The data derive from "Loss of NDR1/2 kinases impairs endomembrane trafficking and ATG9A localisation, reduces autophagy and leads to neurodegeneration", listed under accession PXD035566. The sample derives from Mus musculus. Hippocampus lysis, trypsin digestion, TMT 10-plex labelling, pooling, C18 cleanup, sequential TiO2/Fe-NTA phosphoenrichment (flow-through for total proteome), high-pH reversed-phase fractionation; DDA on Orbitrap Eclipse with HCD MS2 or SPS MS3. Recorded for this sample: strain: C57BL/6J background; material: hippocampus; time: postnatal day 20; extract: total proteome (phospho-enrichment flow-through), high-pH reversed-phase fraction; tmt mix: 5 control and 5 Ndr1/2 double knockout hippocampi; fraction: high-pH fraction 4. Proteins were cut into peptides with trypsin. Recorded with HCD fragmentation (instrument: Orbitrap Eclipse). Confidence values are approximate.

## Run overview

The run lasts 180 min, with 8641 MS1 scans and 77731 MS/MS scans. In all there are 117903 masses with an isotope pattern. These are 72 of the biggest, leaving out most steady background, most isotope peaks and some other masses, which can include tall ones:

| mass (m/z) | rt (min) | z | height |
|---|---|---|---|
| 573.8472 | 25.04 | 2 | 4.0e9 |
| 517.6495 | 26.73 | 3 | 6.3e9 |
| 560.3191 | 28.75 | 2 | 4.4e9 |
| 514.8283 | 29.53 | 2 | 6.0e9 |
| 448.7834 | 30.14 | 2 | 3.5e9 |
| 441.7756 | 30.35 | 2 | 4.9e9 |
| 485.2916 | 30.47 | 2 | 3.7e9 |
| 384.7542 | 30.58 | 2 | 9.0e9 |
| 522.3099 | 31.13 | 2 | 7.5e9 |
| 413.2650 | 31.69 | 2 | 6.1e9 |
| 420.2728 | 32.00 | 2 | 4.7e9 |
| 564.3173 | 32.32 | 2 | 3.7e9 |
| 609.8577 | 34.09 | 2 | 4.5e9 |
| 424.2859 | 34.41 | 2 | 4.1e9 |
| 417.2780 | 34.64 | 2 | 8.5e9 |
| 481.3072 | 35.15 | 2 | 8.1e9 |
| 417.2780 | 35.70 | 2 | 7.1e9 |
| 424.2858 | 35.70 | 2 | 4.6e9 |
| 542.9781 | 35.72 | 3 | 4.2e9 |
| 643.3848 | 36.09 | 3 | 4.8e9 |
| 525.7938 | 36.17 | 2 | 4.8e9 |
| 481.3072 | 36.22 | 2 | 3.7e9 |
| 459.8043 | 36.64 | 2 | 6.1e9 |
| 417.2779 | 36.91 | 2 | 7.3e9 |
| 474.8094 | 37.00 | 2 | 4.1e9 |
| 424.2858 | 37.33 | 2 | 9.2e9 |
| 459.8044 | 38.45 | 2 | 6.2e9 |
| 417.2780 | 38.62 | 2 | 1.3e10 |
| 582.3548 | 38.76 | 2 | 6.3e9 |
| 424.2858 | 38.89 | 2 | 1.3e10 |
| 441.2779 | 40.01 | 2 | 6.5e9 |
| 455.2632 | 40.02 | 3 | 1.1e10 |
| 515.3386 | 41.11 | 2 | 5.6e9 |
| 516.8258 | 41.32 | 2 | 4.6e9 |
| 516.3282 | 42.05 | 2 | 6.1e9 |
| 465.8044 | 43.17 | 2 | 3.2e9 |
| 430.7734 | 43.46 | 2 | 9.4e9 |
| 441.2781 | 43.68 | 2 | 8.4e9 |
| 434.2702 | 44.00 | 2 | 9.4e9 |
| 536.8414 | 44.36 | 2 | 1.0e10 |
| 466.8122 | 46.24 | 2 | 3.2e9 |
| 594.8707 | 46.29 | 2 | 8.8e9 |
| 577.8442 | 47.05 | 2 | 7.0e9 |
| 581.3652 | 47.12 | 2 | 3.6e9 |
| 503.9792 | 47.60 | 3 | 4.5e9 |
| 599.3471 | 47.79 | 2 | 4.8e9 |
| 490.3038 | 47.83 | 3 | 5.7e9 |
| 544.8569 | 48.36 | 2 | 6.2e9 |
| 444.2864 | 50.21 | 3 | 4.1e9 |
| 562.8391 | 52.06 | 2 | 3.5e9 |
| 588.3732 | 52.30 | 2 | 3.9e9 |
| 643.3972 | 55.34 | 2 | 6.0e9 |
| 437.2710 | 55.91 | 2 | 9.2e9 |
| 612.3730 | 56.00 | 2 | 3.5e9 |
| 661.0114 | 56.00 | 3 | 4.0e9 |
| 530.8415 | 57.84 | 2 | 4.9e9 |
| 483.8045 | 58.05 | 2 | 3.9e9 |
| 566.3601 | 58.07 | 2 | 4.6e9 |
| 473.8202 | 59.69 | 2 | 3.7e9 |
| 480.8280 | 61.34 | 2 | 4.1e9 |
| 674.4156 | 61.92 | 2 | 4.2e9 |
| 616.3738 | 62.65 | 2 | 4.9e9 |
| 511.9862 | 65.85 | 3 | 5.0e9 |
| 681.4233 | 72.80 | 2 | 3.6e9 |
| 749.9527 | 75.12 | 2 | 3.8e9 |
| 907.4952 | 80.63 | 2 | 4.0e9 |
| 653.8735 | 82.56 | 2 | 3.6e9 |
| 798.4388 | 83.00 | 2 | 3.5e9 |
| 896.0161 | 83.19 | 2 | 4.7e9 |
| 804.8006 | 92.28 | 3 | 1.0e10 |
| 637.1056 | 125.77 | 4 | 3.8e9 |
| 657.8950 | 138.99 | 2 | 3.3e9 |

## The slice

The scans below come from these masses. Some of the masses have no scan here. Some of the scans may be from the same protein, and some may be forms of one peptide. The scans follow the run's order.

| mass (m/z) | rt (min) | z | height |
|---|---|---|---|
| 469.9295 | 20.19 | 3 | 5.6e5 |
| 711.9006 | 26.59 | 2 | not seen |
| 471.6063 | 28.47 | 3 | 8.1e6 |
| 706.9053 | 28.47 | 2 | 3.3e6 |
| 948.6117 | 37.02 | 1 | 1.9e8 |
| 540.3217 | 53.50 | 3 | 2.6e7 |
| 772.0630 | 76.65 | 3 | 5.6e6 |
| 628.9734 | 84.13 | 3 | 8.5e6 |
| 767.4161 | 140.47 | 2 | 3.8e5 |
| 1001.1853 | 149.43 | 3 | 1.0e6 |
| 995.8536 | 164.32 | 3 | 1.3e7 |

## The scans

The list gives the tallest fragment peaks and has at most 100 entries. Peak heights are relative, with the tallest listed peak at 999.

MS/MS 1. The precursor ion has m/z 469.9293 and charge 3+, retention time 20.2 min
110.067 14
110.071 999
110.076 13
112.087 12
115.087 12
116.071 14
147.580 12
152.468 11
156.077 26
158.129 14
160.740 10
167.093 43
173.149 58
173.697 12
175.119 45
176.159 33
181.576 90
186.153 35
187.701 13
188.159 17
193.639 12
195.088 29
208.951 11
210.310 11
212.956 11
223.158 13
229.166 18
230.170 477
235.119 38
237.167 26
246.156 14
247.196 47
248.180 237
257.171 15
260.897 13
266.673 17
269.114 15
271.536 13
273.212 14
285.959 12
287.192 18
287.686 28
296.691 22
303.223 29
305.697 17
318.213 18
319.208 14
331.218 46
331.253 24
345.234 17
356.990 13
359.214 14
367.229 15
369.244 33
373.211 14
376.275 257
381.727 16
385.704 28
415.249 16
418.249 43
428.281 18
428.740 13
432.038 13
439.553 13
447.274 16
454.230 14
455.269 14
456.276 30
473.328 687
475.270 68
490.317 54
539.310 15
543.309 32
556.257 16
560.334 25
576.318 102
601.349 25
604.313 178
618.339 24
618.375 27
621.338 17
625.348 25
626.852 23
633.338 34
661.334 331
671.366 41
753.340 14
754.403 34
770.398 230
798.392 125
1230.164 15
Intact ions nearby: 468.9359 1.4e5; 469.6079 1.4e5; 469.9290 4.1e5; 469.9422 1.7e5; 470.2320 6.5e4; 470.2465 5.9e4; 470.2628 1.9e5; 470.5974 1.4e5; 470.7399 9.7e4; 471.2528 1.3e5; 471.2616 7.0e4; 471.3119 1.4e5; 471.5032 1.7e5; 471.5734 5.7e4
Marked peaks:
y1+ +K[+229.1629]	376.28
y2+ +P	473.33
y2++	237.17
y3++ +H	305.70
b1+ +[+229.1629]-T	331.22
b2+ +S	418.25
b3+ +G	475.27
b4+ +E	604.31
b5+ +G	661.33
b6+ +H	798.39
a1+	303.22
a3+	447.27
a4+	576.32
a5+	633.34
a6+	770.40
internal GH-CO	167.09
internal GH	195.09
internal HP	235.12
immonium H	110.07
cleaved tag	230.17
Top candidate: [+229.1629]-TSGEGHHPK[+229.1629]
Reliability: 0.99
From: Protein phosphatase 1 regulatory subunit 1B (Ppp1r1b, Q60829)

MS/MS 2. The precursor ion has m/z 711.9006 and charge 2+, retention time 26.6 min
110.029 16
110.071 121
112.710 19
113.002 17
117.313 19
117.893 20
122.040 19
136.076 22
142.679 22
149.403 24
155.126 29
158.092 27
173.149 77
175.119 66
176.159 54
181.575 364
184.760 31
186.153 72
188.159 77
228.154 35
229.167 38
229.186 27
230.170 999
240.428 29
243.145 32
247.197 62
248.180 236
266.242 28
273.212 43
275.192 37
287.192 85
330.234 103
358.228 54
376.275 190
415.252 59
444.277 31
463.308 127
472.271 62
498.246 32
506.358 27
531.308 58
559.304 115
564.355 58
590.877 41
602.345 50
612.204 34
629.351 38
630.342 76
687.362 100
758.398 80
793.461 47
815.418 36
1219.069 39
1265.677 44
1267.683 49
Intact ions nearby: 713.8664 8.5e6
Marked peaks:
y1+ +K[+229.1629]	376.28
y2+ +S	463.31
y3+ +T	564.36
y6+ +GAT	793.46
b1+ +[+229.1629]-G	287.19
b2+ +A	358.23
b3+ +G	415.25
b4+ +G	472.27
b5+ +S	559.30
b6+ +A	630.34
b7+ +G	687.36
b8+ +A	758.40
a2+	330.23
a4+	444.28
a5+	531.31
a6+	602.35
cleaved tag	230.17
Top candidate: [+229.1629]-GAGGSAGATTSK[+229.1629]
Reliability: 0.99
From: DNA/RNA-binding protein KIN17 (Kin, Q8K339)

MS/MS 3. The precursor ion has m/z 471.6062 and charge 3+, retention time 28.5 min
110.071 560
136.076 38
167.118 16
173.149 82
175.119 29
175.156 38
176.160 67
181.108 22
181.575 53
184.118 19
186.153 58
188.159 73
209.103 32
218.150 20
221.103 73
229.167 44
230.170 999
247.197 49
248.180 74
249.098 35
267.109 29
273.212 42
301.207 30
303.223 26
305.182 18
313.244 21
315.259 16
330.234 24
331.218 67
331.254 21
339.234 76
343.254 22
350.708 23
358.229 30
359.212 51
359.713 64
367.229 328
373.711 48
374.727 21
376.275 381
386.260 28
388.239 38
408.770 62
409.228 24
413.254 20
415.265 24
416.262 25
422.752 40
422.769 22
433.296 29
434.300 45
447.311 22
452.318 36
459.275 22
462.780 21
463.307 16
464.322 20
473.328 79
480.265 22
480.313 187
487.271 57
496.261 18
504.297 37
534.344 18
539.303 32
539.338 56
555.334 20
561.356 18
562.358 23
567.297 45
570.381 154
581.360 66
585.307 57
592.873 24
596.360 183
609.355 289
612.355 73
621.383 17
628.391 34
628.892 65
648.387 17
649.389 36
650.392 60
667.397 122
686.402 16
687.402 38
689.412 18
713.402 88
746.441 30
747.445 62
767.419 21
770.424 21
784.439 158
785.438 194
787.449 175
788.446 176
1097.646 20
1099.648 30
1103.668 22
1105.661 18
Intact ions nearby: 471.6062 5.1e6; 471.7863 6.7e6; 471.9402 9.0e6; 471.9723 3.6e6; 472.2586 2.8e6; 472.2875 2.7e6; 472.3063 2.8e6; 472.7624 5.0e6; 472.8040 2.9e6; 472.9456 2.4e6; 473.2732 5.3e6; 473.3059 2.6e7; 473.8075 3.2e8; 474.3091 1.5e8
Marked peaks:
y1+ +K[+229.1629]	376.28
y2+ +Y	539.34
y3+ +G	596.36
y4+ +A	667.40
b1+ +[+229.1629]-H	367.23
b1++	184.12
b2+ +L	480.31
b3+ +E	609.36
b3++	305.18
b4++ +H	373.71
b5++ +A	409.23
y4-H2O+	649.39
a1+	339.23
a2+	452.32
a3+	581.36
immonium H	110.07
immonium Y	136.08
cleaved tag	230.17
Top candidate: [+229.1629]-HLEHAGYK[+229.1629]
Reliability: 0.99
From: Phosphomannomutase 2 (Pmm2, Q9Z2M7)

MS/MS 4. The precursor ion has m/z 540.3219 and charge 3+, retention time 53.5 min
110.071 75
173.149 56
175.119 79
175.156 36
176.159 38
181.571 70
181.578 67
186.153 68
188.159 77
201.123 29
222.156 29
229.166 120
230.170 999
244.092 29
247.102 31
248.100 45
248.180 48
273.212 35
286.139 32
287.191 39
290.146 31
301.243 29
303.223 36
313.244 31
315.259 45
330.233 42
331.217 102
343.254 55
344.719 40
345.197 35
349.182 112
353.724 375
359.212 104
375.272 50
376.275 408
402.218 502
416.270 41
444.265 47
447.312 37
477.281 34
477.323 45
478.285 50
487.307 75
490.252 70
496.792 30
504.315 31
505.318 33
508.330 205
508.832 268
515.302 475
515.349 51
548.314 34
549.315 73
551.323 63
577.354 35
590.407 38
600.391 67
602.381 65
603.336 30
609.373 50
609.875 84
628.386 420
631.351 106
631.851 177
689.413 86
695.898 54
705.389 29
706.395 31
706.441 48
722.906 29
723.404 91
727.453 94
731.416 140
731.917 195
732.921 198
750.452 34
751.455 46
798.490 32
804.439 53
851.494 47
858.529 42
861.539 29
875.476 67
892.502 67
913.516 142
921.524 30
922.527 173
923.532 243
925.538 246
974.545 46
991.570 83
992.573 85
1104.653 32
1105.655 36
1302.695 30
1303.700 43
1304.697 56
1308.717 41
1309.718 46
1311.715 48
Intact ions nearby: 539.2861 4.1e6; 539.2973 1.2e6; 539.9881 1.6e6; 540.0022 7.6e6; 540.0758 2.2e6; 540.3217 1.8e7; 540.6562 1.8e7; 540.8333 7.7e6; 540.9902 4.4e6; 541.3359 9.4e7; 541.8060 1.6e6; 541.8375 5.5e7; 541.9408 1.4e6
Marked peaks:
y1+ +K[+229.1629]	376.28
y4+ +SSR	706.44
y4++	353.72
y6+ +AD	892.50
y7+ +V	991.57
y8+ +I	1104.65
y9++ +L	609.37
b1+ +[+229.1629]-G	287.19
b2+ +D	402.22
b3+ +L	515.30
b4+ +I	628.39
b5+ +V	727.45
b6+ +A	798.49
b7+ +D	913.52
y2-NH3+	515.35
y3-NH3+	602.38
y4-NH3+	689.41
y4-H2O++	344.72
y5-NH3+	804.44
y6-NH3+	875.48
y7-NH3+	974.55
a3+	487.31
a4+	600.39
internal VAD	286.14
cleaved tag	230.17
y7+ iso1	992.57
y8+ iso1	1105.66
Top candidate: [+229.1629]-GDLIVADSSRK[+229.1629]
Reliability: 0.99
From: E3 ubiquitin-protein ligase TRIM32 (Trim32, Q8CH72)

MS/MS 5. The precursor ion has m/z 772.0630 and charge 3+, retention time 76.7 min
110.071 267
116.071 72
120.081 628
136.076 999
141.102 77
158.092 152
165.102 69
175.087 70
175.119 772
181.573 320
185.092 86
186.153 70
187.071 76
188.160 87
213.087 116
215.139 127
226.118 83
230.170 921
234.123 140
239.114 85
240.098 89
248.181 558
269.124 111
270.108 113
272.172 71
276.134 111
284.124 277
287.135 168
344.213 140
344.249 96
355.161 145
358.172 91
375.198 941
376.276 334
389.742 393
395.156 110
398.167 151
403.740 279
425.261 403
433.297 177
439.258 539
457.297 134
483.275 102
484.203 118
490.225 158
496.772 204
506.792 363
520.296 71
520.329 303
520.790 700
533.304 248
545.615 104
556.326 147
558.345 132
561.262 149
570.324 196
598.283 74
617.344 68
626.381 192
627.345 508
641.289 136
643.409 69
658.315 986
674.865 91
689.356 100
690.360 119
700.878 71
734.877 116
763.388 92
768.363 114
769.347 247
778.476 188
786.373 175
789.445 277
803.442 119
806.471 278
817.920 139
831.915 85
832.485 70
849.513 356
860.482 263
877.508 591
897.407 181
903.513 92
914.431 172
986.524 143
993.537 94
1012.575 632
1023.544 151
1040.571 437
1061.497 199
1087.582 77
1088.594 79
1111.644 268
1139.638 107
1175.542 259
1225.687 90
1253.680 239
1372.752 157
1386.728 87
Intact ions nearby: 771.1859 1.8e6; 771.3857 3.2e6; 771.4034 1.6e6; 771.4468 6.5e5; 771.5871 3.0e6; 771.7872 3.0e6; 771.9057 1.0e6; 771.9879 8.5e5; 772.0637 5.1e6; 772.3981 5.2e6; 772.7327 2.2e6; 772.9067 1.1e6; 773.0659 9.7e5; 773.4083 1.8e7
Marked peaks:
y1+ +R	175.12
y3+ +AE	375.20
y4+ +D	490.23
y5+ +A	561.26
y6+ +P	658.32
y7+ +Q	786.37
y8+ +Q	914.43
y9+ +F	1061.50
y10+ +N	1175.54
b4+	643.41
b5+ +Y	806.47
b5++	403.74
b6+ +A	877.51
b6++	439.26
b7+ +Y	1040.57
b7++	520.79
b8+ +V	1139.64
b8++	570.32
b9+ +N	1253.68
b9++	627.35
b10++ +F	700.88
y1-NH3+	158.09
y2-NH3+	287.14
y3-NH3+	358.17
y6-NH3+	641.29
y7-H2O+	768.36
y7-NH3+	769.35
y8-NH3+	897.41
b4-NH3+	626.38
b5-NH3+	789.45
b6-NH3+	860.48
b7-NH3+	1023.54
a5+	778.48
a6+	849.51
a7+	1012.58
a8+	1111.64
a9+	1225.69
internal AD	187.07
internal QP	226.12
internal FQ	276.13
internal PAD	284.12
internal PADA	355.16
internal PADAE	484.20
immonium F	120.08
immonium Y	136.08
cleaved tag	230.17
Top candidate: [+229.1629]-RSLGYAYVNFQQPADAER
Reliability: 0.99
From: Polyadenylate-binding protein 1 (Pabpc1, P29341)

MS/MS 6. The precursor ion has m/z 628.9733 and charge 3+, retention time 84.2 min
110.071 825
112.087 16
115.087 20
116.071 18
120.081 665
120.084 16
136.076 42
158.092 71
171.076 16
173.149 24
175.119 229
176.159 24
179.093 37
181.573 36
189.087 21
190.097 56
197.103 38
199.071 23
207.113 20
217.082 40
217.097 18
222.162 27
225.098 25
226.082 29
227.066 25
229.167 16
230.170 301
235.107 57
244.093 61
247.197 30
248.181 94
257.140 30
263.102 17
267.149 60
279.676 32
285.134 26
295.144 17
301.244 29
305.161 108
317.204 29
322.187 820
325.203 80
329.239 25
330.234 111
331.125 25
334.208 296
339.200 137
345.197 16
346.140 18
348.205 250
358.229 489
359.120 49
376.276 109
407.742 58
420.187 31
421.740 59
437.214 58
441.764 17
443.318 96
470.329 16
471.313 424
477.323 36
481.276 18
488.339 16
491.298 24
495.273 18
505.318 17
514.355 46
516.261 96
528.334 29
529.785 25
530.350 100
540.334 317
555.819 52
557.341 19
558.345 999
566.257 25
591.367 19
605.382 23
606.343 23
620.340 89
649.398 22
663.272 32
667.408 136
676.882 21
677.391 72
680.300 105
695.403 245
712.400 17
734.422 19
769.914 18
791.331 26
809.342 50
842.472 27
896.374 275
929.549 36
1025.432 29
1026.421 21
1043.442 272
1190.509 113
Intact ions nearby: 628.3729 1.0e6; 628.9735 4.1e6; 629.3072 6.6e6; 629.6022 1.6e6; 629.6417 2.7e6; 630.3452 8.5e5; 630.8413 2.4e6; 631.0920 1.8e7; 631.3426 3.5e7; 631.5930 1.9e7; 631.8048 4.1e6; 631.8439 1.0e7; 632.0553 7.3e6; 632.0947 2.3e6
Marked peaks:
y1+ +R	175.12
y2+ +F	322.19
y3+ +D	437.21
y4+ +E	566.26
y5+ +N	680.30
y6+ +E	809.34
y7+ +S	896.37
y8+ +F	1043.44
y9+ +F	1190.51
b1+ +[+229.1629]-Q	358.23
b2+ +I	471.31
b3+ +S	558.35
b4+ +H	695.40
b4++	348.21
b5+ +F	842.47
b5++	421.74
b6++ +F	495.27
y1-NH3+	158.09
y2-NH3+	305.16
y3-NH3+	420.19
y5-NH3+	663.27
y6-H2O+	791.33
y8-H2O+	1025.43
y8-NH3+	1026.42
b3-H2O+	540.33
b4-H2O+	677.39
b4-H2O++	339.20
b7-H2O++	529.79
a1+	330.23
a2+	443.32
a3+	530.35
a4+	667.41
internal SE-CO	189.09
internal SH-CO	197.10
internal SE-H2O	199.07
internal FS-CO	207.11
internal SE	217.08
internal FS-H2O	217.10
internal SH	225.10
internal EN-H2O	226.08
internal FS	235.11
internal EN	244.09
internal HF-CO	257.14
internal DF	263.10
internal FF-CO	267.15
internal HF	285.13
internal FF	295.14
internal SEN	331.13
internal NED	359.12
immonium H	110.07
immonium R-NH3	112.09
immonium F	120.08
cleaved tag	230.17
Top candidate: [+229.1629]-QISHFFSENEDFR
Reliability: 0.99
From: E3 ubiquitin-protein ligase TRIM32 (Trim32, Q8CH72)

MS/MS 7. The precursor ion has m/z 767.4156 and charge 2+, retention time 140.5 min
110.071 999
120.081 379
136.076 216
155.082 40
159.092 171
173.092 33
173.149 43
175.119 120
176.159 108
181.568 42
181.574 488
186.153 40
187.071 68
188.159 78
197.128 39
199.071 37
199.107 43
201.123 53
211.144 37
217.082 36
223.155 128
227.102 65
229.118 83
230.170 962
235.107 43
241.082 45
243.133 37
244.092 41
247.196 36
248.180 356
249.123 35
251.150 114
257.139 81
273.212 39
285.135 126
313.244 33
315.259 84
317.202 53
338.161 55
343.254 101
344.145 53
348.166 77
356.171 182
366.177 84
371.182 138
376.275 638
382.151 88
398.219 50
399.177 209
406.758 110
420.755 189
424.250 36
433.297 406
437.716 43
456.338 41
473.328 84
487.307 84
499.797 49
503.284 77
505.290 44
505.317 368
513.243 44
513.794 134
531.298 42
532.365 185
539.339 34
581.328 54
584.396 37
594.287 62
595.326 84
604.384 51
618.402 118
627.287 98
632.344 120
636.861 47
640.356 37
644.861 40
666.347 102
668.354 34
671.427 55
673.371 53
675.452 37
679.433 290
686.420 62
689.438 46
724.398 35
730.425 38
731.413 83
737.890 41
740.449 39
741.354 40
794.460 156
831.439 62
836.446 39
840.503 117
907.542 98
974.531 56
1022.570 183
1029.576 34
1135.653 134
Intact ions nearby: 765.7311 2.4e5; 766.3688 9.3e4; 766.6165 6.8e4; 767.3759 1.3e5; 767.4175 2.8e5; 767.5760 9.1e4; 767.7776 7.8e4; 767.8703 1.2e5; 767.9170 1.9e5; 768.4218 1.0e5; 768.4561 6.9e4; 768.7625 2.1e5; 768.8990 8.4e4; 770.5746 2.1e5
Marked peaks: nothing assigned
Top candidate: unknown

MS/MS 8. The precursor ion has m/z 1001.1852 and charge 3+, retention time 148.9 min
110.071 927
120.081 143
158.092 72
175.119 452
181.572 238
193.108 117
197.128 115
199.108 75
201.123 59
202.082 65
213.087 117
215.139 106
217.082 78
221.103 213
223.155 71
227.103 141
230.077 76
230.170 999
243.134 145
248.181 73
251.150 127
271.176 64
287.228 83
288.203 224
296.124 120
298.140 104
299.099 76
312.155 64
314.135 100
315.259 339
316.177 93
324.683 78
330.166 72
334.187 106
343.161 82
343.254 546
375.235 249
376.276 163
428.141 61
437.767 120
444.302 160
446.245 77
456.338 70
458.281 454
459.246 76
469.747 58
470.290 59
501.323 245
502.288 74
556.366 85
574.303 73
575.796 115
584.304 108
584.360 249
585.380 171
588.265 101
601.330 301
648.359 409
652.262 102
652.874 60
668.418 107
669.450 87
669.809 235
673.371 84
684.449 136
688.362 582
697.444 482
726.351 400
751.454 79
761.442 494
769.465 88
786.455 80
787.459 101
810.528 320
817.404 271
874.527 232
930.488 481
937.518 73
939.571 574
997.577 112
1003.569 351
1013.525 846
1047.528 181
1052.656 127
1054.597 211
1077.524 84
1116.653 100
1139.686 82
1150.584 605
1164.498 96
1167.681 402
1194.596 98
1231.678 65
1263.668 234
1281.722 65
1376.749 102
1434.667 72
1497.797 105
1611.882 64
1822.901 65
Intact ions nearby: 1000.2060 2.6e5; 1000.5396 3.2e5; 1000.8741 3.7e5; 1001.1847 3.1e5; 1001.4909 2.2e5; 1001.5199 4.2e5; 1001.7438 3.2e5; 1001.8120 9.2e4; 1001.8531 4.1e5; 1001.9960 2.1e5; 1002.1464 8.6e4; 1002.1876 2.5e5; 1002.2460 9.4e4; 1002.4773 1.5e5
Marked peaks:
y1+ +R	175.12
y2+ +L	288.20
y3+ +S	375.24
y5+ +PE	601.33
y6+ +S	688.36
y7+ +E	817.40
y8+ +L	930.49
y9+ +M[+15.9949]	1077.52
b1+ +[+229.1629]-I	343.25
b2+ +T	444.30
b3+ +G	501.32
b4+ +M[+15.9949]	648.36
b5+ +L	761.44
b6+ +L	874.53
b7+ +E	1003.57
b8+ +I	1116.65
b9+ +D	1231.68
y1-NH3+	158.09
y2-NH3+	271.18
y5-NH3+	584.30
y9-CH4SO+	1013.53
y10-CH4SO+	1150.58
y11-CH4SO+	1263.67
y12-CH4SO+	1376.75
b4-CH4SO+	584.36
b5-CH4SO+	697.44
b6-CH4SO+	810.53
b7-CH4SO+	939.57
b8-CH4SO+	1052.66
b9-CH4SO+	1167.68
b10-CH4SO+	1281.72
b12-CH4SO+	1497.80
a1+	315.26
internal ESP-H2O	296.12
internal SEL-H2O	312.16
internal ESP	314.14
internal SEL	330.17
internal IDN	343.16
immonium H	110.07
cleaved tag	230.17
Top candidate: [+229.1629]-ITGM[+15.9949]LLEIDNSELLHM[+15.9949]LESPESLR
Reliability: 0.99
From: Polyadenylate-binding protein 1 (Pabpc1, P29341)

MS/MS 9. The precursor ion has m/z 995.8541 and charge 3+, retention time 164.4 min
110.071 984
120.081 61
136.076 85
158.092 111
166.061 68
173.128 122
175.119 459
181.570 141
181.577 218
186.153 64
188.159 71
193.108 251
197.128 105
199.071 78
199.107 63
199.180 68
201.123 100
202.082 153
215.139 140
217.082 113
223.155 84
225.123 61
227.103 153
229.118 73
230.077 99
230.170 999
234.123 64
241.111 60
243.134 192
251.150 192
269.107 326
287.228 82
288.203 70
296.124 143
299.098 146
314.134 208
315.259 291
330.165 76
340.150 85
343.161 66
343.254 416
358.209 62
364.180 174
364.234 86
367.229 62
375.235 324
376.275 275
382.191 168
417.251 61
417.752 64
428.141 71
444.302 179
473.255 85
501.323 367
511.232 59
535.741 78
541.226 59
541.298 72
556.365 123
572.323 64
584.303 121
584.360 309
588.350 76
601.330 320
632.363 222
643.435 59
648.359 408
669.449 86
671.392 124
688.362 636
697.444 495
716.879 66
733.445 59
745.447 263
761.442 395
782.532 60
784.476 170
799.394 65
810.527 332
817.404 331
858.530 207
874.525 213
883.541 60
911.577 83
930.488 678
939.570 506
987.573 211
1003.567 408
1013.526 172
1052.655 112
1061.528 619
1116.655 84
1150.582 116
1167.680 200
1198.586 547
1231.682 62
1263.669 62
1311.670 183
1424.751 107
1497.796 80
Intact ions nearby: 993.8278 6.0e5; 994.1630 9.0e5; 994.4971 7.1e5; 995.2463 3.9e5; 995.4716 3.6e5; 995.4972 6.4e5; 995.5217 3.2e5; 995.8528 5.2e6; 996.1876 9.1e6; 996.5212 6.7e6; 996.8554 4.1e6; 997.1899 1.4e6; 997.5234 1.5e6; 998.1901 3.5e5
Compared with scan 8, this peptide measures about 15.99 Da lighter. The peaks in common include that scan's b9+, y1+, y2+, y3+, y5+, y6+, y7+ and y8+. Moved by the same mass: scan 8's y9+ to 1061.53.
Marked peaks:
y1+ +R	175.12
y2+ +L	288.20
y3+ +S	375.24
y5+ +PE	601.33
y6+ +S	688.36
y7+ +E	817.40
y8+ +L	930.49
y9+ +M	1061.53
y10+ +H	1198.59
y11+ +L	1311.67
y12+ +L	1424.75
b1+ +[+229.1629]-I	343.25
b2+ +T	444.30
b3+ +G	501.32
b4+ +M[+15.9949]	648.36
b5+ +L	761.44
b6+ +L	874.53
b7+ +E	1003.57
b8+ +I	1116.66
b9+ +D	1231.68
y1-NH3+	158.09
y3-NH3+	358.21
y5-NH3+	584.30
y7-H2O+	799.39
b4-CH4SO+	584.36
b5-CH4SO+	697.44
b6-CH4SO+	810.53
b7-CH4SO+	939.57
b8-CH4SO+	1052.66
b9-CH4SO+	1167.68
b12-CH4SO+	1497.80
a1+	315.26
a5+	733.45
internal SL-CO	173.13
internal SE-H2O	199.07
internal PE-CO	199.11
internal SL	201.12
internal NS	202.08
internal LE-CO	215.14
internal SE	217.08
internal LH-CO	223.16
internal LE-H2O	225.12
internal PE	227.10
internal ID	229.12
internal DN	230.08
internal HM-CO	241.11
internal LE	243.13
internal LH	251.15
internal HM	269.11
internal ESP-H2O	296.12
internal ESP	314.13
internal SEL	330.17
internal IDN	343.16
internal LLH	364.23
internal LHM	382.19
internal HMLE	511.23
immonium H	110.07
cleaved tag	230.17
Top candidate: [+229.1629]-ITGM[+15.9949]LLEIDNSELLHMLESPESLR
Reliability: 0.99
From: Polyadenylate-binding protein 1 (Pabpc1, P29341)

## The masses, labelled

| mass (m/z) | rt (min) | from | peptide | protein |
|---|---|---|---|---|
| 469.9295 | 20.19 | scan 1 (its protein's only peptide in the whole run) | [+229.1629]-TSGEGHHPK[+229.1629] | Ppp1r1b (rests on one peptide) |
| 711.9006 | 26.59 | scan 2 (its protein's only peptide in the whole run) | [+229.1629]-GAGGSAGATTSK[+229.1629] | Kin (rests on one peptide) |
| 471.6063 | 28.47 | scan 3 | [+229.1629]-HLEHAGYK[+229.1629] | Pmm2 |
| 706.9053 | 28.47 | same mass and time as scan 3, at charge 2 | [+229.1629]-HLEHAGYK[+229.1629] | Pmm2 |
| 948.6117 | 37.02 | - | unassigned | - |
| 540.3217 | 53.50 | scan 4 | [+229.1629]-GDLIVADSSRK[+229.1629] | Trim32 |
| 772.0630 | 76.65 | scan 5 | [+229.1629]-RSLGYAYVNFQQPADAER | Pabpc1 |
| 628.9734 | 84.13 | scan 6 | [+229.1629]-QISHFFSENEDFR | Trim32 |
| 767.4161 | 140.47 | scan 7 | unassigned | - |
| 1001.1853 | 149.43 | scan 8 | [+229.1629]-ITGM[+15.9949]LLEIDNSELLHM[+15.9949]LESPESLR | Pabpc1 |
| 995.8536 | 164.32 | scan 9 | [+229.1629]-ITGM[+15.9949]LLEIDNSELLHMLESPESLR | Pabpc1 |

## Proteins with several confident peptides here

- Scans 4 and 6: 2 peptides of E3 ubiquitin-protein ligase TRIM32 (Trim32, Q8CH72). These scans cover residues 566-578 and 589-599 of its 655 residues.
- Scans 5, 8 and 9: 2 peptides of Polyadenylate-binding protein 1 (Pabpc1, P29341). These scans cover residues 50-67 and 581-604 of its 636 residues.